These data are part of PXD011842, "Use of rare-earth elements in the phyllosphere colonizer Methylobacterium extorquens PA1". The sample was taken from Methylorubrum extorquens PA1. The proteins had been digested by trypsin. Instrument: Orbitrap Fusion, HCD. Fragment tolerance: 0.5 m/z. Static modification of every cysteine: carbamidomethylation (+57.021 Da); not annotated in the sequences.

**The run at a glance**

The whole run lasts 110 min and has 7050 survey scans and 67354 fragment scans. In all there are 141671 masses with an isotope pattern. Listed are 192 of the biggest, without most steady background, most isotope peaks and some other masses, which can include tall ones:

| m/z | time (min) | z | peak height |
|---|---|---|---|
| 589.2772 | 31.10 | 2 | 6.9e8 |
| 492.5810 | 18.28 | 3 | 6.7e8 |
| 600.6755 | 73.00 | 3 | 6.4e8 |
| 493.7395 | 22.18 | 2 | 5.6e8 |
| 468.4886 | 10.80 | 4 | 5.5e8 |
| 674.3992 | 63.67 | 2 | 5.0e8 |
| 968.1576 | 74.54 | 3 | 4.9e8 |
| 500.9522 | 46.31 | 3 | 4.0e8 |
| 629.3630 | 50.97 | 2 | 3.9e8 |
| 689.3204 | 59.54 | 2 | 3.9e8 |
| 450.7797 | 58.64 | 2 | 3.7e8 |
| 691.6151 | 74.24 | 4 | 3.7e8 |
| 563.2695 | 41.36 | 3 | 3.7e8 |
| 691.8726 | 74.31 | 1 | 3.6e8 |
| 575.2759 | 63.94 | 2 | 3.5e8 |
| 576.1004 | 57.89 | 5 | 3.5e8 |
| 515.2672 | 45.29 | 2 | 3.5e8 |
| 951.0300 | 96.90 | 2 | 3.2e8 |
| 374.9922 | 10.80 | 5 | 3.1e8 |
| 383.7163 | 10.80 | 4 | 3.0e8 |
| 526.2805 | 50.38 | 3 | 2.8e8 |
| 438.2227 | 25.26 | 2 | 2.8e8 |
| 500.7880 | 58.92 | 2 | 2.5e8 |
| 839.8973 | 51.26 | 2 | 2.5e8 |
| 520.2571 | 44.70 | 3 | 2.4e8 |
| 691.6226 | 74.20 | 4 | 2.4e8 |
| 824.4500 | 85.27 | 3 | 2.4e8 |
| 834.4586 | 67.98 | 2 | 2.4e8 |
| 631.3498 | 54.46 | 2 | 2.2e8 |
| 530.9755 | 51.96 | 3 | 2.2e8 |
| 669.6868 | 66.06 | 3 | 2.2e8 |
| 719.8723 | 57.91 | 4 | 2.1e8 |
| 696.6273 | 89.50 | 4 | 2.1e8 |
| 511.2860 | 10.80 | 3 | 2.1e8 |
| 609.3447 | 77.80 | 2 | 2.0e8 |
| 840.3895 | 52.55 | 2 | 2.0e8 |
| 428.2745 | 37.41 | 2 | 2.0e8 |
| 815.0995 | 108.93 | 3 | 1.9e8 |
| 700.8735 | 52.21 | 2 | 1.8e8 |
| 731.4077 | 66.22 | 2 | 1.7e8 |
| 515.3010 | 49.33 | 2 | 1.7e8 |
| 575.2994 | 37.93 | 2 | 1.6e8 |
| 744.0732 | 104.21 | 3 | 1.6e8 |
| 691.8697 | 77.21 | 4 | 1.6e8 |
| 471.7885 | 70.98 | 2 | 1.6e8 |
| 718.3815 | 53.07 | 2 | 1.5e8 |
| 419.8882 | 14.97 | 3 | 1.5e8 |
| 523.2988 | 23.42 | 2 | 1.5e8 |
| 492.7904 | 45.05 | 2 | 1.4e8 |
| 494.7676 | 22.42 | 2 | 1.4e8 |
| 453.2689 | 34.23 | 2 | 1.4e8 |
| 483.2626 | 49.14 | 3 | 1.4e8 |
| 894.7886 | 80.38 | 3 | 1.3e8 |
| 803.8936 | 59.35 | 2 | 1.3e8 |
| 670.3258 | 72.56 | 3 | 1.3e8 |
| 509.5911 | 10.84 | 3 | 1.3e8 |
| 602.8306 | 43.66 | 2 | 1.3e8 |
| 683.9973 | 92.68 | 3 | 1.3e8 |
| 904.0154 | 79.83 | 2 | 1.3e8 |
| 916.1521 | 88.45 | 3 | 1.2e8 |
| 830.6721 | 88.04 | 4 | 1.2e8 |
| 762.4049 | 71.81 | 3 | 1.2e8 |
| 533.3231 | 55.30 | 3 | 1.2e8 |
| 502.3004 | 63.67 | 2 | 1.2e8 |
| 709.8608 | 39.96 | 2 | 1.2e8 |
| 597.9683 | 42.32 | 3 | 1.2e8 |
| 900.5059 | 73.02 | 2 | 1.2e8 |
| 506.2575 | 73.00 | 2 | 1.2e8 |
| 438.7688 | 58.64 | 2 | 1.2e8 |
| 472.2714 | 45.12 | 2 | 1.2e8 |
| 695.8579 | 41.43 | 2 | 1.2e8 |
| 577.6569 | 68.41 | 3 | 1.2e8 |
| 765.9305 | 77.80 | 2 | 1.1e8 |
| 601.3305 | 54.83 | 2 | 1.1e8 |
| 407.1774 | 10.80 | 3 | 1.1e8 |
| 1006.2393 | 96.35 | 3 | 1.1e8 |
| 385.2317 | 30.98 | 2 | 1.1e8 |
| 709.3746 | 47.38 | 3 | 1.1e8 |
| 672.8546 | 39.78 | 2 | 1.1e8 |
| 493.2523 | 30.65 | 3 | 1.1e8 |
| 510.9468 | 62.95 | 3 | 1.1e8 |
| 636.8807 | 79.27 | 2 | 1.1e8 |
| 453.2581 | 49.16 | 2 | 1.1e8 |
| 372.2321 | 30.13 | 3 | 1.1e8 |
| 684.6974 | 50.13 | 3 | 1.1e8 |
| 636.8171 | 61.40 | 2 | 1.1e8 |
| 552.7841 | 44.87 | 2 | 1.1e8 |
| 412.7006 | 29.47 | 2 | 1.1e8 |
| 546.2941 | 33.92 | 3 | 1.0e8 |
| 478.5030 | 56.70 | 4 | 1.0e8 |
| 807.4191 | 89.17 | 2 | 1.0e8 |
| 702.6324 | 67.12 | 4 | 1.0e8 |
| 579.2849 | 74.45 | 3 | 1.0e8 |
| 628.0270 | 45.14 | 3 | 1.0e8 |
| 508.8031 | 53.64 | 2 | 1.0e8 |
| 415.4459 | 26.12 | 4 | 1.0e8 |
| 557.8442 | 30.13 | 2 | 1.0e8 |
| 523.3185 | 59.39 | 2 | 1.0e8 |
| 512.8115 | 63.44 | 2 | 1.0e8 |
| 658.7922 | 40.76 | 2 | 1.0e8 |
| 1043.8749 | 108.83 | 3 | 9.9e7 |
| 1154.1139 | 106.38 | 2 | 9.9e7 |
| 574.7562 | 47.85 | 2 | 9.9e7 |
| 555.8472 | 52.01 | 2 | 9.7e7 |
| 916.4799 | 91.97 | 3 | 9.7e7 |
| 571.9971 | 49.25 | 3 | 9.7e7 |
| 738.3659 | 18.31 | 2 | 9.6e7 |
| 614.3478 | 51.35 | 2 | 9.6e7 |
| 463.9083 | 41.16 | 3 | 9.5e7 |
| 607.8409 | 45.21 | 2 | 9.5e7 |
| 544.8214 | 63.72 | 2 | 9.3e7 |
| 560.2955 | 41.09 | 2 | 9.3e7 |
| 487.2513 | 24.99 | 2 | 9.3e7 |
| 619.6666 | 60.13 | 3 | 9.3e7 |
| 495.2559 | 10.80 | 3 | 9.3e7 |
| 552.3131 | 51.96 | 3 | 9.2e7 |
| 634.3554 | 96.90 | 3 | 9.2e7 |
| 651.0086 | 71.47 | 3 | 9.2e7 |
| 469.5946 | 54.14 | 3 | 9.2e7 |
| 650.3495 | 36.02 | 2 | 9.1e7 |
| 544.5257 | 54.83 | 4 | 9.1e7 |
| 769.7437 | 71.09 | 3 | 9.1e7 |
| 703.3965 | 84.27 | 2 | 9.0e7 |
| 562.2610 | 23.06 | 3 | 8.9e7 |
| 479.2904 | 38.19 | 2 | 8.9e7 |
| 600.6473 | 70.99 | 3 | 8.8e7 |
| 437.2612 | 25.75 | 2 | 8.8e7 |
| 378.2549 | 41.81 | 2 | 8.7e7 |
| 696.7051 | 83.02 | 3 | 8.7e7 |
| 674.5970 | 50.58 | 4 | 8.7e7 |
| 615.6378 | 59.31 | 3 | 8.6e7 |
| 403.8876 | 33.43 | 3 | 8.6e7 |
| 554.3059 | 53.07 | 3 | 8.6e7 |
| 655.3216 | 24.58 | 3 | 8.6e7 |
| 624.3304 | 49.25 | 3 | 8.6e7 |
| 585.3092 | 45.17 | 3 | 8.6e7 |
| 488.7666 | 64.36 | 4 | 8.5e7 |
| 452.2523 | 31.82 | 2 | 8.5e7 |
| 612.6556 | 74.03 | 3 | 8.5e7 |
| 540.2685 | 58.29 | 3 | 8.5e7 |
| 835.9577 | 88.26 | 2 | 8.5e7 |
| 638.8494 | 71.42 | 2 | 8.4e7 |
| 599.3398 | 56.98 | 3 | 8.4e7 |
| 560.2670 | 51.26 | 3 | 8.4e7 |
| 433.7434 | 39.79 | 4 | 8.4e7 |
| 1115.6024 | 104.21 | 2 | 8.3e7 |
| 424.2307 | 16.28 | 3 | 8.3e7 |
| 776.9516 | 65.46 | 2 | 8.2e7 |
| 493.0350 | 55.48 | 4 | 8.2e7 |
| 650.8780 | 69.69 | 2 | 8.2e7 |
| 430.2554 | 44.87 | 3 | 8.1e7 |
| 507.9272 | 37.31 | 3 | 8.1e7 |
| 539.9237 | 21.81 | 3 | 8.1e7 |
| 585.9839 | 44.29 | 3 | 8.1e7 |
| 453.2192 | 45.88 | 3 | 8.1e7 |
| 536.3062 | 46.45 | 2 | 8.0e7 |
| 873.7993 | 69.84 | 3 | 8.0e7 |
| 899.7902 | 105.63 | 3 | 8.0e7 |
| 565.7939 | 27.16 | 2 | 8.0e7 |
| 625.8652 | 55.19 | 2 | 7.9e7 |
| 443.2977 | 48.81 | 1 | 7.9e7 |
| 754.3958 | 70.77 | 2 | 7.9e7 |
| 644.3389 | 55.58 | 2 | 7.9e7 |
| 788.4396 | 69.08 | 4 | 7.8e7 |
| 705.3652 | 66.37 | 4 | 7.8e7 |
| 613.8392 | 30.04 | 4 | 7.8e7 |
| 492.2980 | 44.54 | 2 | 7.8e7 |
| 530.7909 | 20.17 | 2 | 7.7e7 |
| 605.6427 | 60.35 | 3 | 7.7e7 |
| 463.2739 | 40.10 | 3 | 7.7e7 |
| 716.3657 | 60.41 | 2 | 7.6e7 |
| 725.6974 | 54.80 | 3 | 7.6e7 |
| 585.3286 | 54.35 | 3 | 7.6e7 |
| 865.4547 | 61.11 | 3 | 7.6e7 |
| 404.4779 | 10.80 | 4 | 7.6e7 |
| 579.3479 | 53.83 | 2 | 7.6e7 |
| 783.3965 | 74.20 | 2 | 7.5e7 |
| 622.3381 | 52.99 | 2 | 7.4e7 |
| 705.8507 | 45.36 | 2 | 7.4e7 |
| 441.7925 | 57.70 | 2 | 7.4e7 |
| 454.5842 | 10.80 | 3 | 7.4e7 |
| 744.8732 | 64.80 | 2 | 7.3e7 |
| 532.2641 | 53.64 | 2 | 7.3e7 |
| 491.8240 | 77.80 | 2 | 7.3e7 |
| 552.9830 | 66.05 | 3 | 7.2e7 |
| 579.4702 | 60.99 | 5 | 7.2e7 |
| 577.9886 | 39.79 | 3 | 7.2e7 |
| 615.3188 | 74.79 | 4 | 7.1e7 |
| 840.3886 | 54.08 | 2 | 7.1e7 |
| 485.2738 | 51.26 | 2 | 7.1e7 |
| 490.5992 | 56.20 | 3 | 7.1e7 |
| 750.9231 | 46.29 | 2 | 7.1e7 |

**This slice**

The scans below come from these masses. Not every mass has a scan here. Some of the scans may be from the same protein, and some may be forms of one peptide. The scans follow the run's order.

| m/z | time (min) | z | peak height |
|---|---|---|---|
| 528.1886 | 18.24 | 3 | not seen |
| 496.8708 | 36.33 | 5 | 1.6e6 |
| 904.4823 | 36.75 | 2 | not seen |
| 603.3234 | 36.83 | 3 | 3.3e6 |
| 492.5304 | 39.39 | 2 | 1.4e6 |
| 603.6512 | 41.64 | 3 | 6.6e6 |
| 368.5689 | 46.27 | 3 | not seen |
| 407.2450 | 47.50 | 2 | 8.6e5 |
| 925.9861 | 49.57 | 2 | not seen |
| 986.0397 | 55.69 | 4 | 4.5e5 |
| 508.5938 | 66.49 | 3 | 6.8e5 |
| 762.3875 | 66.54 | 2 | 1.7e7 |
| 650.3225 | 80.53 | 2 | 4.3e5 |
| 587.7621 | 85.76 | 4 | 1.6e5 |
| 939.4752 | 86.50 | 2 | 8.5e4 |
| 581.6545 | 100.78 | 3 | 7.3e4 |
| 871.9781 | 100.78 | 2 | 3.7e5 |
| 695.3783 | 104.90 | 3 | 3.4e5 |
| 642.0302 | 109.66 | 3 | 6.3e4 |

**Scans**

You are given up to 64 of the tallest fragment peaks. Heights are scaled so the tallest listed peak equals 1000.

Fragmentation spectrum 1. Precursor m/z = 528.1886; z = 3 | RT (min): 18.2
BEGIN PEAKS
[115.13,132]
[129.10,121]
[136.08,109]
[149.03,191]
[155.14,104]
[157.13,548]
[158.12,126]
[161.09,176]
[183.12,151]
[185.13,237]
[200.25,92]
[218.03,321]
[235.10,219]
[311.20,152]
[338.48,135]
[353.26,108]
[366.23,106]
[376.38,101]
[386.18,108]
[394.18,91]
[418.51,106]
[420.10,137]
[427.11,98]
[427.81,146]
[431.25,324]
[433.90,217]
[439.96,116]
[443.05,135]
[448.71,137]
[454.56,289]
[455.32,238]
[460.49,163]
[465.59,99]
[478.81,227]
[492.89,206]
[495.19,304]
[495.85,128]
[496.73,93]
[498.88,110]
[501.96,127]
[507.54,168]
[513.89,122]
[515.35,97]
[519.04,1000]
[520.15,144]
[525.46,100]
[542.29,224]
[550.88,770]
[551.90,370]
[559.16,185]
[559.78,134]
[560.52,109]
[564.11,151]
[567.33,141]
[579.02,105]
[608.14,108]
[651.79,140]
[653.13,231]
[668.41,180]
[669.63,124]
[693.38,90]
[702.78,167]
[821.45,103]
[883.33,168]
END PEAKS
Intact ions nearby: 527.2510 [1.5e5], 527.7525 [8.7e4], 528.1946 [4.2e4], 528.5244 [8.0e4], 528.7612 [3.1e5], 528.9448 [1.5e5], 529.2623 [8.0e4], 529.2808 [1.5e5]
Annotation: -
Likeliest peptide: not identified

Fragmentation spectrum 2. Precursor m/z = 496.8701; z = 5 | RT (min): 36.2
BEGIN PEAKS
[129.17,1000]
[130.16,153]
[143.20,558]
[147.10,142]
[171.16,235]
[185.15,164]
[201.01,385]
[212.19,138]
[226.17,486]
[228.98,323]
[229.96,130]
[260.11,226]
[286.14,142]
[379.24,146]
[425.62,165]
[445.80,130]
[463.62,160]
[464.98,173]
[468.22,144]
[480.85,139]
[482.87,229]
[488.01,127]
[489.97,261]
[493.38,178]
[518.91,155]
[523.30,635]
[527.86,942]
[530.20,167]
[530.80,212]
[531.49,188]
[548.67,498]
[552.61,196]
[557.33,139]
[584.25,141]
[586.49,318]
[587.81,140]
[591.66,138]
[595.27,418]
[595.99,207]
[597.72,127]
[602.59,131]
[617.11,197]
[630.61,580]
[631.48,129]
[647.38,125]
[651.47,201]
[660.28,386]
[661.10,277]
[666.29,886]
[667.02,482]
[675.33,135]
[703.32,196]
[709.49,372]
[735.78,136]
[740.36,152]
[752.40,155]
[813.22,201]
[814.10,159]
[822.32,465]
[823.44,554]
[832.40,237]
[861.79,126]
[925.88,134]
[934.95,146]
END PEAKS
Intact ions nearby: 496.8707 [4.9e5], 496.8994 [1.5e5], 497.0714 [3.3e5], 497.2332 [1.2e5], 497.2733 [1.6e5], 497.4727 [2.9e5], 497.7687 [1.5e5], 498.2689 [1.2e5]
Annotation: -
Likeliest peptide: no peptide assigned

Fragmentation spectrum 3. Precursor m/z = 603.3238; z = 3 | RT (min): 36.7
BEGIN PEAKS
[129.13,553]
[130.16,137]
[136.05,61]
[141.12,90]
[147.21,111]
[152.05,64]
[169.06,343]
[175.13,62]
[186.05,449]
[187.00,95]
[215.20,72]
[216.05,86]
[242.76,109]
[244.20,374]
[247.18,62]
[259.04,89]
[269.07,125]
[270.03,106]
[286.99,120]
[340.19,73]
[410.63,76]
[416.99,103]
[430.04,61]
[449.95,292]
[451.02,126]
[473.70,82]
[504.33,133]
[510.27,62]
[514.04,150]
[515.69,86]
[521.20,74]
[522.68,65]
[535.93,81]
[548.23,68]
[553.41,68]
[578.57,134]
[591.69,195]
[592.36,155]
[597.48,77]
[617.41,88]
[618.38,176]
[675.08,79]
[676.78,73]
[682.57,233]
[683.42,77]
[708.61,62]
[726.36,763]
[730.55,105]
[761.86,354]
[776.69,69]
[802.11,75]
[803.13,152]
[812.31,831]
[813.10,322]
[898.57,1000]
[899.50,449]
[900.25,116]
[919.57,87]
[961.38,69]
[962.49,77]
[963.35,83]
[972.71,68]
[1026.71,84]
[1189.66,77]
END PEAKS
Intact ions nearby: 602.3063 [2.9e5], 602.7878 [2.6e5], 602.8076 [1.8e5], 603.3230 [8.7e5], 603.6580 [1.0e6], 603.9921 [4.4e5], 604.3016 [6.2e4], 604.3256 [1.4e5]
Annotation: 147.21 (y1 +K) | 152.05 (y3++ +GV) | 617.41 (y6 +LSN) | 730.55 (y7 +L) | 898.57 (y9 +PA) | 449.95 (y9++) | 1026.71 (y10 +K) | 514.04 (y10++) | 1189.66 (y11 +Y) | 682.57 (y13++ +SS) | 726.36 (y14++ +S) | 761.86 (y15++ +A) | 812.31 (y16++ +T) | 186.05 (b2 +GQ) | 286.99 (b3 +T) | 129.13 (y1-H2O) | 803.13 (y16-H2O++) | 169.06 (b2-NH3) | 269.07 (b3-H2O) | 340.19 (b4-H2O) | 259.04 (a3) | 504.33 (y5 or b10++) | 597.48 (parent-H2O+++) | 136.05 (Y immonium) | 899.50 (y9 13C)
Likeliest peptide: GQTASSSYKPALLSNGVK
P(correct): 0.99
From: Elongation factor P (efp, B7KT38, Methylorubrum extorquens)

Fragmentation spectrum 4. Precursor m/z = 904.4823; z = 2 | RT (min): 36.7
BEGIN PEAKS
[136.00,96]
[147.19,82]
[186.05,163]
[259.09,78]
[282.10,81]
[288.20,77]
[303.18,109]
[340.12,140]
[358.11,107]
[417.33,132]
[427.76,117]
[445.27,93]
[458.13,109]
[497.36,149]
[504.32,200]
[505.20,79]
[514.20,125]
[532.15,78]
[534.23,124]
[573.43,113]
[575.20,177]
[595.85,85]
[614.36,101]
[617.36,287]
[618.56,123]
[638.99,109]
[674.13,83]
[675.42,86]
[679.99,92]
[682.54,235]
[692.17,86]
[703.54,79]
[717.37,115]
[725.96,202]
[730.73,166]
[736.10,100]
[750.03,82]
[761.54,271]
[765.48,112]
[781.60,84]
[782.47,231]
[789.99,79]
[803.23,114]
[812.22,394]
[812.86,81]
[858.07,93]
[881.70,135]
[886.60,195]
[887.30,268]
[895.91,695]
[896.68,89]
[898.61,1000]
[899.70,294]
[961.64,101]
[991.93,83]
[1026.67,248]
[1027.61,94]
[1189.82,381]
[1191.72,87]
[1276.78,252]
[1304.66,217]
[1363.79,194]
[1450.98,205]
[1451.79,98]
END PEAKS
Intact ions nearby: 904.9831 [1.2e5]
The same neutral mass as scan 3, in a different charge state and at about the same time. Shared peaks include that scan's y7, y9, y10, y11, y13++, y14++, y15++ and y16++.
Annotation: 147.19 (y1 +K) | 303.18 (y3 +GV) | 417.33 (y4 +N) | 617.36 (y6 +LS) | 730.73 (y7 +L) | 898.61 (y9 +PA) | 1026.67 (y10 +K) | 1189.82 (y11 +Y) | 1276.78 (y12 +S) | 638.99 (y12++) | 1363.79 (y13 +S) | 682.54 (y13++) | 1450.98 (y14 +S) | 725.96 (y14++) | 761.54 (y15++ +A) | 812.22 (y16++ +T) | 186.05 (b2 +GQ) | 358.11 (b4 +TA) | 445.27 (b5 +S) | 532.15 (b6 +S) | 782.47 (b8 +SY) | 1191.72 (b12) | 1304.66 (b13 +L) | 340.12 (b4-H2O) | 765.48 (b8-NH3) | 259.09 (a3) | 504.32 (y5 or a6) | 514.20 (b6-H2O or y10++) | 895.91 (parent-H2O++) | 136.00 (Y immonium) | 618.56 (y6 13C) | 899.70 (y9 13C) | 1027.61 (y10 13C) | 1451.79 (y14 13C)
Likeliest peptide: GQTASSSYKPALLSNGVK
P(correct): 0.99
From: Elongation factor P (efp, B7KT38, Methylorubrum extorquens)

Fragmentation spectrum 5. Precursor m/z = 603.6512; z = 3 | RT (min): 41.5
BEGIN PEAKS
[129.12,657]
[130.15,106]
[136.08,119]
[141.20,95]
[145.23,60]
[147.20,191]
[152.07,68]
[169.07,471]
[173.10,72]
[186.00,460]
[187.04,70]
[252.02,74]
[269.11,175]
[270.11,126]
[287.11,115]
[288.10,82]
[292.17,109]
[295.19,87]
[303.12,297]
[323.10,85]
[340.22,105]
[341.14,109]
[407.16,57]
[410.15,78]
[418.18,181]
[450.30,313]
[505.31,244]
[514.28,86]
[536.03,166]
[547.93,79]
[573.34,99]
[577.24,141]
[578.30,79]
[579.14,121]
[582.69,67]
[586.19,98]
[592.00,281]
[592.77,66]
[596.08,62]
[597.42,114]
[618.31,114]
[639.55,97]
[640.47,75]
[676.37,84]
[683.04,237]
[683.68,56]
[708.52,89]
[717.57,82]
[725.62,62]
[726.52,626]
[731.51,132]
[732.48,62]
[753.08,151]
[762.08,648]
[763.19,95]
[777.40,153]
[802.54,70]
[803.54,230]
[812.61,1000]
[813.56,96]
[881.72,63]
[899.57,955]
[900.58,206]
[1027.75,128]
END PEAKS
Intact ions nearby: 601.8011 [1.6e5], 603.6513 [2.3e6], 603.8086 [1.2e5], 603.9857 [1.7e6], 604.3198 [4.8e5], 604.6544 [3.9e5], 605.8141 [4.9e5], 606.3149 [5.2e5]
Against scan 4, this peptide measures about 0.98 Da heavier. Recurring here: scan 4's b2, y1, y3 and y16++.
Annotation: 147.20 (y1 +K) | 303.12 (y3 +GV) | 152.07 (y3++) | 418.18 (y4 +N[Deamidated]) | 505.31 (y5 +S) | 618.31 (y6 +L) | 731.51 (y7 +L) | 802.54 (y8 +A) | 899.57 (y9 +P) | 450.30 (y9++) | 1027.75 (y10 +K) | 596.08 (y11++ +Y) | 639.55 (y12++ +S) | 683.04 (y13++ +S) | 726.52 (y14++ +S) | 762.08 (y15++ +A) | 812.61 (y16++ +T) | 186.00 (b2 +GQ) | 287.11 (b3 +T) | 129.12 (y1-H2O) | 717.57 (y14-H2O++) | 753.08 (y15-H2O++) | 169.07 (b2-NH3) | 269.11 (b3-H2O) | 340.22 (b4-H2O) | 341.14 (b4-NH3) | 514.28 (b6-H2O or y10++) | 136.08 (Y immonium) | 732.48 (y7 13C) | 900.58 (y9 13C)
Likeliest peptide: GQTASSSYKPALLSN[Deamidated]GVK
P(correct): 0.99
From: Elongation factor P (efp, B7KT38, Methylorubrum extorquens)

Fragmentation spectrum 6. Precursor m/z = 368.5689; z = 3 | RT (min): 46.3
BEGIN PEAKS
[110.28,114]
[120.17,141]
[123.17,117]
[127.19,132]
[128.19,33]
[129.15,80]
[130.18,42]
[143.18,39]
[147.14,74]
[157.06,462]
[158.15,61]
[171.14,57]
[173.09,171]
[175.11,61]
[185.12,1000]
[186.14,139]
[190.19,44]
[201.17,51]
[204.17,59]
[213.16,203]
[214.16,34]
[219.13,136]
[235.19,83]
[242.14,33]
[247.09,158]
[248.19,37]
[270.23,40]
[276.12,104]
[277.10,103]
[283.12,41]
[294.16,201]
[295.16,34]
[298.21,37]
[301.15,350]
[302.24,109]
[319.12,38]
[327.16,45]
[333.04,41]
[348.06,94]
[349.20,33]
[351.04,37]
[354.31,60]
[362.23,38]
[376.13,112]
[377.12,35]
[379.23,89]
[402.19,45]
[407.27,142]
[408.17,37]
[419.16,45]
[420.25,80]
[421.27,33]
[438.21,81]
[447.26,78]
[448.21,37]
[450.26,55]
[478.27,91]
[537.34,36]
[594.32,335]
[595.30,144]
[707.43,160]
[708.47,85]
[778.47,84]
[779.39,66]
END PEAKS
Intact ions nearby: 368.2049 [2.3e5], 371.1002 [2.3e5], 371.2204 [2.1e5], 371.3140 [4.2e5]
Annotation: 147.14 (y1 +K) | 204.17 (y2 +G) | 301.15 (y3 +P) | 438.21 (y4 +H) | 537.34 (y5 +V) | 594.32 (y6 +G) | 707.43 (y7 +I) | 354.31 (y7++) | 778.47 (y8 +A) | 213.16 (b2 +LV) | 129.15 (y1-H2O) | 420.25 (y4-H2O) | 379.23 (b4-H2O) | 185.12 (a2) | 110.28 (H immonium) | 595.30 (y6 13C) | 708.47 (y7 13C)
Likeliest peptide: LVLAIGVHPGK
P(correct): 0.99
From: Phosphopantetheine adenylyltransferase (coaD, B7KU03, Methylorubrum extorquens)

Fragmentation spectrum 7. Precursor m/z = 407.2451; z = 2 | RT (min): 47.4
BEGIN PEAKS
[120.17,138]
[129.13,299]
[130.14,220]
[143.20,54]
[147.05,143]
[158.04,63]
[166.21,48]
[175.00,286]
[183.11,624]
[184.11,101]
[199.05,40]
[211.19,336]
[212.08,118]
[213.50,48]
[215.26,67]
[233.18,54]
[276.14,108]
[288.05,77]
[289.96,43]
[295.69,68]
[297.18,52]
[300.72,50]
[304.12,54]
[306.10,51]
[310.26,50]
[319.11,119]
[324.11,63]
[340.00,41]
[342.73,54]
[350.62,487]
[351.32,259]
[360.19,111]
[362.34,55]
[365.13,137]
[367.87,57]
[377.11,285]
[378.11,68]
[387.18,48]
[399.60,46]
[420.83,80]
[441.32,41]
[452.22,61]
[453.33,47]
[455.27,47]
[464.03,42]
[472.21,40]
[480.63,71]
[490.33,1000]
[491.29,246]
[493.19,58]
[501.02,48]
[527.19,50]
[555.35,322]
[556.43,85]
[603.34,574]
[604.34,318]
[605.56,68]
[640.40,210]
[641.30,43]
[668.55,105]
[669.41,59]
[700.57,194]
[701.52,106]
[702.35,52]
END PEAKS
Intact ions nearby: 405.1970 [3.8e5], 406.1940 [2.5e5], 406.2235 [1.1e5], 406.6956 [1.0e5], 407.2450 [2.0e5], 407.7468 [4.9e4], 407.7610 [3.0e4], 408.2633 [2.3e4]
Annotation: 175.00 (y1 +R) | 276.14 (y2 +T) | 490.33 (y4 +VD) | 603.34 (y5 +I) | 350.62 (y6++ +P) | 211.19 (b2 +LP) | 472.21 (y4-H2O) | 183.11 (a2) | 491.29 (y4 13C)
Likeliest peptide: LPIVDTR
P(correct): 0.95
From: cellulase (TK0001_4697, A0A2N9AVD0, Methylorubrum extorquens)

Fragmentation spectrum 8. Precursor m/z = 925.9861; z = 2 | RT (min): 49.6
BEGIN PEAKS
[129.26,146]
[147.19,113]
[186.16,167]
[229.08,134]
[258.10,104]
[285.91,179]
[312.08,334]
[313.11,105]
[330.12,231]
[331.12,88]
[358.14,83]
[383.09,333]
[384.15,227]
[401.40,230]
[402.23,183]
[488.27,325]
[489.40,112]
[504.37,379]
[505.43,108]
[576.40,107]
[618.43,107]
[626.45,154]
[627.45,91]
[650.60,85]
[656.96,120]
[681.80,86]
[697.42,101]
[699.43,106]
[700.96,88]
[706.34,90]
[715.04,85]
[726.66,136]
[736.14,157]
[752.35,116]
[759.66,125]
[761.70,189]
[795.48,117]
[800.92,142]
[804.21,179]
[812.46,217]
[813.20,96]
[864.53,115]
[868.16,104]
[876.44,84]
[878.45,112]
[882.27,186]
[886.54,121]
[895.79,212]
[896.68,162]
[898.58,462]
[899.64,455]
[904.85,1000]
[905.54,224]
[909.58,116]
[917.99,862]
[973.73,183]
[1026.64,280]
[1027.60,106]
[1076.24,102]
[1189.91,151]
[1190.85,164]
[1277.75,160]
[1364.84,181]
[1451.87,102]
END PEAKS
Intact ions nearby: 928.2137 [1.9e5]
Against scan 4, the neutral mass is about 43.01 Da heavier. Recurring here: that scan's y1, y9, y10 and y15++. Moved by the same mass: scan 4's b2 to 229.08, b5 to 488.27.
Annotation: 147.19 (y1 +K) | 504.37 (y5) | 898.58 (y9) | 1026.64 (y10 +K) | 761.70 (y15++) | 229.08 (b2 +[Carbamyl]-GQ) | 330.12 (b3 +T) | 488.27 (b5 +AS) | 312.08 (b3-H2O) | 383.09 (b4-H2O) | 489.40 (b5 13C) | 505.43 (y5 13C) | 1027.60 (y10 13C)
Likeliest peptide: [Carbamyl]-GQTASSSYKPALLSNGVK
P(correct): 0.85
From: Elongation factor P (efp, B7KT38, Methylorubrum extorquens)

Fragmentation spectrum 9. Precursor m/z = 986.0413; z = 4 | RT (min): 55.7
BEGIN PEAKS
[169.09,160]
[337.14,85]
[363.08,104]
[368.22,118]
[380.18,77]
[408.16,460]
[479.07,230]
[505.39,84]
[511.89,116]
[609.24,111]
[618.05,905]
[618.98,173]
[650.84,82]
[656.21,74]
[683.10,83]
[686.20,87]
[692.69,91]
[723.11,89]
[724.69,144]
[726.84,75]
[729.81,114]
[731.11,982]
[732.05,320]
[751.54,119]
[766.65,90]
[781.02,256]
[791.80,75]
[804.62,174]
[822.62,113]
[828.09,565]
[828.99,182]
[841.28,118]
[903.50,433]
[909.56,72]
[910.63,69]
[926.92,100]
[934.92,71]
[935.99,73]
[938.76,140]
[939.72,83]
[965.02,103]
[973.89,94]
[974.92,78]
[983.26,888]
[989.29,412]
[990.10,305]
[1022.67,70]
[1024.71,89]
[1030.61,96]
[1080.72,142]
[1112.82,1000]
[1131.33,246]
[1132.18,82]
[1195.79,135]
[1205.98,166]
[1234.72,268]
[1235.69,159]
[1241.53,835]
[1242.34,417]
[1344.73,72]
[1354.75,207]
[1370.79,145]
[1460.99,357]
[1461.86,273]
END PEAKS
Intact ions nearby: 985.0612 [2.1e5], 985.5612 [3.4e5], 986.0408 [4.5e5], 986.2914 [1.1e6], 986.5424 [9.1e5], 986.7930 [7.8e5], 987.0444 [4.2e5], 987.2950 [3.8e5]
Annotation: -
Likeliest peptide: none found

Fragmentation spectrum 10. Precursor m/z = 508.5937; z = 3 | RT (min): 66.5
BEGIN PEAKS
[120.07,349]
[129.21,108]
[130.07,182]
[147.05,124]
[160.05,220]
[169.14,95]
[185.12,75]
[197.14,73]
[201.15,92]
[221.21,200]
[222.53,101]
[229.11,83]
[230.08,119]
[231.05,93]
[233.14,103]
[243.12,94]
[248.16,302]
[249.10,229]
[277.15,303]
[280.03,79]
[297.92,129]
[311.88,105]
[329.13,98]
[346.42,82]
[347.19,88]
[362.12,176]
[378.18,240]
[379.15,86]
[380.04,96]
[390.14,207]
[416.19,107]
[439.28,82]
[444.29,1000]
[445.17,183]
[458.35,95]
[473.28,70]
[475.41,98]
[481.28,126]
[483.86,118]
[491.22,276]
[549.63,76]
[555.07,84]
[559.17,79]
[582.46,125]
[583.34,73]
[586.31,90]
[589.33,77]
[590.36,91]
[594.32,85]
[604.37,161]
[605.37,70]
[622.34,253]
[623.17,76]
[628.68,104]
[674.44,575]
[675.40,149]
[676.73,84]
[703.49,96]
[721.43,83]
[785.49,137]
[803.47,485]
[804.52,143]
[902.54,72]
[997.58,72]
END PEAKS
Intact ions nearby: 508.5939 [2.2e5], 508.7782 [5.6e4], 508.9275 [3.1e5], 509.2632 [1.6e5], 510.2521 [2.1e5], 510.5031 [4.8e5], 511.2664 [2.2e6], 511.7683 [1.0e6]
Annotation: 147.05 (y1 +K) | 248.16 (y2 +T) | 347.19 (y3 +V) | 444.29 (y4 +P) | 674.44 (y6 +TE) | 803.47 (y7 +E) | 902.54 (y8 +V) | 233.14 (b2 +MT) | 622.34 (b5 +FEI) | 721.43 (b6 +V) | 589.33 (b10++) | 130.07 (y1-NH3) | 997.58 (y9-H2O) | 491.22 (b4-H2O) | 604.37 (b5-H2O) | 481.28 (a4) | 594.32 (a5) | 120.07 (F immonium) | 445.17 (y4 13C) | 605.37 (b5-H2O 13C) | 623.17 (b5 13C) | 675.40 (y6 13C) | 804.52 (y7 13C)
Likeliest peptide: MTFEIVETEPVTK
P(correct): 0.99
From: Elongation factor P (efp, B7KT38, Methylorubrum extorquens)

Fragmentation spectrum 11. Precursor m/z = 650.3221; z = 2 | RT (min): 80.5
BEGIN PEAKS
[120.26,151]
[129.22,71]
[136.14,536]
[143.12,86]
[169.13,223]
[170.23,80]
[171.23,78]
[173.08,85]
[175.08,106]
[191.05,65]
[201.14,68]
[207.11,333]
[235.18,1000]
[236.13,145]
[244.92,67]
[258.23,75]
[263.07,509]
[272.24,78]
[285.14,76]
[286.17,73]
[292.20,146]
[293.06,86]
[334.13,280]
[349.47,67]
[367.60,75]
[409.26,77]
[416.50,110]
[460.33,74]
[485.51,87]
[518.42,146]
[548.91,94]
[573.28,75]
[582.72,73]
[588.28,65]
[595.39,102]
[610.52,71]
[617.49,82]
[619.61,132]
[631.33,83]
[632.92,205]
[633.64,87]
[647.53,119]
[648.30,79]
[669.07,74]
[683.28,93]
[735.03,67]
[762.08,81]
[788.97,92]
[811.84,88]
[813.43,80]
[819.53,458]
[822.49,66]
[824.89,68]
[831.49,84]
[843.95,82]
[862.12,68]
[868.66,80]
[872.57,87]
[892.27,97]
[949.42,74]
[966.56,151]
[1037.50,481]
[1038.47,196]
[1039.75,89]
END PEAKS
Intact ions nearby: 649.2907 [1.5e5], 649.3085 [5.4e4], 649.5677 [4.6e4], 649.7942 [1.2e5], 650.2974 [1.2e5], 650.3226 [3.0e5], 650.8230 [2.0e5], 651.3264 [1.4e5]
Annotation: 175.08 (y1 +R) | 518.42 (y4 +LTE) | 819.53 (y6 +WD) | 966.56 (y7 +F) | 1037.50 (y8 +A) | 263.07 (b2 +YV) | 334.13 (b3 +A) | 949.42 (y7-NH3) | 244.92 (b2-H2O) | 235.18 (a2) | 120.26 (F immonium) | 1038.47 (y8 13C)
Likeliest peptide: YVAFWDLTER
P(correct): 0.99
From: (S)-2-haloacid dehalogenase (KEC54_18160, A0AAX3WC02, Methylorubrum extorquens)

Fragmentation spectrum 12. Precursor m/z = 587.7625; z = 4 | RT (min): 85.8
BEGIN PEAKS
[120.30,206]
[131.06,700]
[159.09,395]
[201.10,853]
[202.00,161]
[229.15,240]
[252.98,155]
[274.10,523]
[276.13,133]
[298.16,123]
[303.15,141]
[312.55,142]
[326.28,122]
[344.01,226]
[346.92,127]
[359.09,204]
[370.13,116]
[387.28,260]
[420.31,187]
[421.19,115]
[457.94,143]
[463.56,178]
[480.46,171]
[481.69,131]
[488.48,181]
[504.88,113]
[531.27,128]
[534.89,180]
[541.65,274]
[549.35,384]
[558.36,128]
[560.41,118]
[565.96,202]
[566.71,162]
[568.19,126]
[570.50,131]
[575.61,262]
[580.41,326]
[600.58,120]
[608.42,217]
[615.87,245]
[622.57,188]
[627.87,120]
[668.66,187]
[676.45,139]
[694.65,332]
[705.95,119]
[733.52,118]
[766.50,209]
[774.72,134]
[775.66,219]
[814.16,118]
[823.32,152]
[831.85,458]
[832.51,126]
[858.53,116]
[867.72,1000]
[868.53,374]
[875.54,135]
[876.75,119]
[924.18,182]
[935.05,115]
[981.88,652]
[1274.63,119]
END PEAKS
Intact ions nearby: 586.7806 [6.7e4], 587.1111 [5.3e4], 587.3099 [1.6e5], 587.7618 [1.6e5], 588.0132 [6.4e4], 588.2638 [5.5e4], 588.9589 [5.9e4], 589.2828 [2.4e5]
Annotation: 276.13 (y2 +TR) | 560.41 (y4 +FH) | 875.54 (y7 +AED) | 580.41 (y9++ +HF) | 1274.63 (y10 +D) | 694.65 (y11++ +L) | 463.56 (y11+++) | 774.72 (y12++ +C) | 831.85 (y13++ +D) | 867.72 (y14++ +A) | 924.18 (y15++ +I) | 981.88 (y16++ +D) | 159.09 (b2 +SA) | 274.10 (b3 +D) | 387.28 (b4 +I) | 131.06 (a2) | 858.53 (y14-H2O++ or y7-NH3) | 120.30 (F immonium)
Likeliest peptide: SADIDIADCLDHFAEDFHTR
P(correct): 0.99
From: Bifunctional acetate--CoA ligase family protein/GNAT family N-acetyltransferase (KEC54_27215, A0AAX3WEL0, Methylorubrum extorquens)

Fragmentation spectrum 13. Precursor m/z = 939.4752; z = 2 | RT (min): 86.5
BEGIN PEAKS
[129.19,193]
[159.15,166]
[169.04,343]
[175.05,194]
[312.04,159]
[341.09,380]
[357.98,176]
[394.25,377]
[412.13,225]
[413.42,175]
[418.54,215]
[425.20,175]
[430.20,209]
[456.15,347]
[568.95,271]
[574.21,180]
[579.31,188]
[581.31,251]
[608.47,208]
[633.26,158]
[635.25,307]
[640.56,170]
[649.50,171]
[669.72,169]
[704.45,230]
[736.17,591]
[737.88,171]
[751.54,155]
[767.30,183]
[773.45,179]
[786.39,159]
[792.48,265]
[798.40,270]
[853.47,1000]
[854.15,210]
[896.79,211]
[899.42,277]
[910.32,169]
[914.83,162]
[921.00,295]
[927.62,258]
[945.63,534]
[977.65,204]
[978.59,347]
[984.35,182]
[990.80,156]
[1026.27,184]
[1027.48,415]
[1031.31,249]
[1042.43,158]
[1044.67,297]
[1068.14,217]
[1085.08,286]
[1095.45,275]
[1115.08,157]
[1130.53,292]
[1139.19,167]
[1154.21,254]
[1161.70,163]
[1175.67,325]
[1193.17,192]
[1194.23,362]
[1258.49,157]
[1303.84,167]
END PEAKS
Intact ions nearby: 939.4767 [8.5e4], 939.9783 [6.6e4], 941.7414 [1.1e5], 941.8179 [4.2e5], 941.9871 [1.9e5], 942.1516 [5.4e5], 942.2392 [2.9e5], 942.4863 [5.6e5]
Annotation: 175.05 (y1 +R) | 945.63 (y8) | 1044.67 (y9 +V) | 1175.67 (y10 +M) | 1303.84 (y11 +Q) | 853.47 (y15++) | 341.09 (b4) | 412.13 (b5 +A) | 1161.70 (b11) | 927.62 (y8-H2O) | 394.25 (b5-H2O)
Likeliest peptide: TAPAAYQMVLDQLATER
P(correct): 0.99
From: (S)-2-haloacid dehalogenase (KEC54_18160, A0AAX3WC02, Methylorubrum extorquens)

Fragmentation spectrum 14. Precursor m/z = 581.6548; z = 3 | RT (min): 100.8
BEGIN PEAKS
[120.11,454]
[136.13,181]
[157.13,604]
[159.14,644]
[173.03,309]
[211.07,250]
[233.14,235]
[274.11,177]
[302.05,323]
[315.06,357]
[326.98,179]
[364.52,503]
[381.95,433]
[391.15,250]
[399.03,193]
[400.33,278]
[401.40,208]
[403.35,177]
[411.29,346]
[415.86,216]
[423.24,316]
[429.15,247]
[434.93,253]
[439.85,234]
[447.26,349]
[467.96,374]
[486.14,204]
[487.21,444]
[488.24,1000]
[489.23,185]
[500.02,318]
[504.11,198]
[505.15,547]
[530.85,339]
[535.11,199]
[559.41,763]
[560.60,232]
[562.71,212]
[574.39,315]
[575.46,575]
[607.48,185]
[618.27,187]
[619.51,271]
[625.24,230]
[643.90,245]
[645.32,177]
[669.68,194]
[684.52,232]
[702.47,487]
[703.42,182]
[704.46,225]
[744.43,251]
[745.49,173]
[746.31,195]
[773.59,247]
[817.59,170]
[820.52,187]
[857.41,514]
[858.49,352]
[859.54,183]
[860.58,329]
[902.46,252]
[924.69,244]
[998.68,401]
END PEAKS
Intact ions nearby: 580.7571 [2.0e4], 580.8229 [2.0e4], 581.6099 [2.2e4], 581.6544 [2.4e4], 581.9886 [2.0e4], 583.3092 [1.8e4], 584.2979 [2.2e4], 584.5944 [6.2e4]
Annotation: 488.24 (y4) | 559.41 (y5 +A) | 860.58 (y7 +DW) | 625.24 (y10++ +PEY) | 211.07 (b2 +LP) | 423.24 (b4 +IV) | 998.68 (b9) | 500.02 (b9++) | 157.13 (y1-H2O) | 619.51 (b11-H2O++) | 136.13 (Y immonium) | 159.14 (W immonium) | 489.23 (y4 13C) | 560.60 (y5 13C)
Likeliest peptide: LPIVAPEYDWASLIR
P(correct): 0.99
From: cellulase (TK0001_4697, A0A2N9AVD0, Methylorubrum extorquens)

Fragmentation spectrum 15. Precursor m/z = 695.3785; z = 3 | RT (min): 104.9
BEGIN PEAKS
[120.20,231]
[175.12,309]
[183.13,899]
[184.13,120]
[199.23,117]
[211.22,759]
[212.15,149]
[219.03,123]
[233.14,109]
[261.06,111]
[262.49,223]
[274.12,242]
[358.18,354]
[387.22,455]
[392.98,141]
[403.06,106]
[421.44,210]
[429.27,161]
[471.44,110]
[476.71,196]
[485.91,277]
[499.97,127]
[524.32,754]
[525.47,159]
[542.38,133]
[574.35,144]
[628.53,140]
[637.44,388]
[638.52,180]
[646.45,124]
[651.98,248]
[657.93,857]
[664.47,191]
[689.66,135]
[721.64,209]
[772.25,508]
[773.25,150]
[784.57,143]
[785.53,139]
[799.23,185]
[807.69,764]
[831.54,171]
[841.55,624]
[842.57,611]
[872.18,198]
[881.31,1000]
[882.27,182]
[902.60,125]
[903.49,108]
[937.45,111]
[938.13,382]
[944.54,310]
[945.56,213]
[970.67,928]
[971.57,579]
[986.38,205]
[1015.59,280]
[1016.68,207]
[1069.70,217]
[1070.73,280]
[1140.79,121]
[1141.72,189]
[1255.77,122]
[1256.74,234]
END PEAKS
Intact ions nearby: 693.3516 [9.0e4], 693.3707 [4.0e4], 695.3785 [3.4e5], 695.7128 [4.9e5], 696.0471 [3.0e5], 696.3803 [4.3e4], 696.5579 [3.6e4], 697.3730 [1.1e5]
Annotation: 175.12 (y1 +R) | 274.12 (y2 +V) | 387.22 (y3 +L) | 524.32 (y4 +H) | 637.44 (y5 +L) | 784.57 (y6 +F) | 392.98 (y6++) | 841.55 (y7 +G) | 421.44 (y7++) | 970.67 (y8 +E) | 485.91 (y8++) | 1069.70 (y9 +V) | 1140.79 (y10 +A) | 1255.77 (y11 +D) | 628.53 (y11++) | 721.64 (y13++ +DA) | 772.25 (y14++ +T) | 807.69 (y15++ +A) | 881.31 (y16++ +F) | 937.45 (y17++ +L) | 986.38 (y18++ +P) | 657.93 (y18+++) | 211.22 (b2 +IP) | 471.44 (b4 +LF) | 542.38 (b5 +A) | 944.54 (b9) | 1015.59 (b10 +A) | 183.13 (a2) | 689.66 (parent-H2O+++) | 120.20 (F immonium) | 525.47 (y4 13C) | 638.52 (y5 13C) | 945.56 (b9 13C) | 971.57 (y8 13C) | 1016.68 (b10 13C)
Likeliest peptide: IPLFATDADAVEGFLHLVR
P(correct): 0.99
From: Bifunctional acetate--CoA ligase family protein/GNAT family N-acetyltransferase (KEC54_27215, A0AAX3WEL0, Methylorubrum extorquens)

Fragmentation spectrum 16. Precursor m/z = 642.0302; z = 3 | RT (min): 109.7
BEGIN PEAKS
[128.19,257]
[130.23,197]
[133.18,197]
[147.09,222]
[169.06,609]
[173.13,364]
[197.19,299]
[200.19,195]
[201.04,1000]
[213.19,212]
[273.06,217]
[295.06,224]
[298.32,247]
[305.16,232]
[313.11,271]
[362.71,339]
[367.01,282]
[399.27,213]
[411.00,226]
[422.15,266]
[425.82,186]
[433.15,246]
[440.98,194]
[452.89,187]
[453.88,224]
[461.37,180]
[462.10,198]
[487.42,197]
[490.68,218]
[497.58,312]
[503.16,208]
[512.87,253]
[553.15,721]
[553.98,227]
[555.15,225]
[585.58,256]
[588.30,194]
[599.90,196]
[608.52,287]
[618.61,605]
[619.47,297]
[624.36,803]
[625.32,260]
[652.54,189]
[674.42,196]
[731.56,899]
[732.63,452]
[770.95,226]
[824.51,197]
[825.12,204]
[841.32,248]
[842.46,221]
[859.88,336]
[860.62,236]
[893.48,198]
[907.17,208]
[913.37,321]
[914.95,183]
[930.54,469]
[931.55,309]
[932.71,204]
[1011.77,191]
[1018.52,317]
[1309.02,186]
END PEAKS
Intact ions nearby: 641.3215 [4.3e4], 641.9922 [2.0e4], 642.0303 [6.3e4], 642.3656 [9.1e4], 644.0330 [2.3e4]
Annotation: 147.09 (y1 +K) | 618.61 (y6) | 731.56 (y7 +I) | 859.88 (y8 +Q) | 930.54 (y9 +A) | 913.37 (y19++) | 201.04 (b2 +VT) | 298.32 (b3 +P) | 824.51 (b9) | 130.23 (y1-NH3) | 173.13 (a2) | 619.47 (y6 13C) | 732.63 (y7 13C) | 931.55 (y9 13C)
Likeliest peptide: VTPAEIAAAVAAQIEASALK
P(correct): 0.99
From: DUF1217 domain-containing protein (KEC54_03710, A0AAX3WL18, Methylorubrum extorquens)

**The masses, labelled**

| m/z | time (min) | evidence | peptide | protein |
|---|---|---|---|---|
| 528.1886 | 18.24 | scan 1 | unknown | - |
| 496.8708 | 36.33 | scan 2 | unknown | - |
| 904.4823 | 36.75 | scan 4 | GQTASSSYKPALLSNGVK | efp |
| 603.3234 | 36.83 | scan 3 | GQTASSSYKPALLSNGVK | efp |
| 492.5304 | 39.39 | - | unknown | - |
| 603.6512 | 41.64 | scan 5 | GQTASSSYKPALLSN[Deamidated]GVK | efp |
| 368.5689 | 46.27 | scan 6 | LVLAIGVHPGK | coaD |
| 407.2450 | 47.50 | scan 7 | LPIVDTR | cellulase (A0A2N9AVD0) |
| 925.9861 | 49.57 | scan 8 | [Carbamyl]-GQTASSSYKPALLSNGVK | efp |
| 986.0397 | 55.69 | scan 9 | unknown | - |
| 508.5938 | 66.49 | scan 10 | MTFEIVETEPVTK | efp |
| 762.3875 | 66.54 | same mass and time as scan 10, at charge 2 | MTFEIVETEPVTK | efp |
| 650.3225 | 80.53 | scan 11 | YVAFWDLTER | (S)-2-haloacid dehalogenase (A0AAX3WC02) |
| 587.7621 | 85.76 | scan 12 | SADIDIADCLDHFAEDFHTR | Bifunctional acetate--CoA ligase family protein/GNAT family N-acetyltransferase (A0AAX3WEL0) |
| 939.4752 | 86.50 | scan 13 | TAPAAYQMVLDQLATER | (S)-2-haloacid dehalogenase (A0AAX3WC02) |
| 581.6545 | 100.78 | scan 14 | LPIVAPEYDWASLIR | cellulase (A0A2N9AVD0) |
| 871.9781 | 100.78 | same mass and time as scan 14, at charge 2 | LPIVAPEYDWASLIR | cellulase (A0A2N9AVD0) |
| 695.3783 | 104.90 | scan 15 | IPLFATDADAVEGFLHLVR | Bifunctional acetate--CoA ligase family protein/GNAT family N-acetyltransferase (A0AAX3WEL0) |
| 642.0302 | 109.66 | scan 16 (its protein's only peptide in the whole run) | VTPAEIAAAVAAQIEASALK | DUF1217 domain-containing protein (A0AAX3WL18) (rests on one peptide) |

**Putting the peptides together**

- Scans 3, 4, 5, 8 and 10: 2 peptides of Elongation factor P (efp, B7KT38, Methylorubrum extorquens). These scans cover residues 130-160 of its 188 residues.
- Scans 7 and 14: 2 peptides of cellulase (TK0001_4697, A0A2N9AVD0, Methylorubrum extorquens). These scans cover residues 272-286 and 360-366 of its 431 residues.
- Scans 11 and 13: 2 peptides of (S)-2-haloacid dehalogenase (KEC54_18160, A0AAX3WC02, Methylorubrum extorquens). These scans cover residues 63-72 and 157-173 of its 224 residues.
- Scans 12 and 15: 2 peptides of Bifunctional acetate--CoA ligase family protein/GNAT family N-acetyltransferase (KEC54_27215, A0AAX3WEL0, Methylorubrum extorquens). These scans cover residues 188-207 and 429-447 of its 900 residues.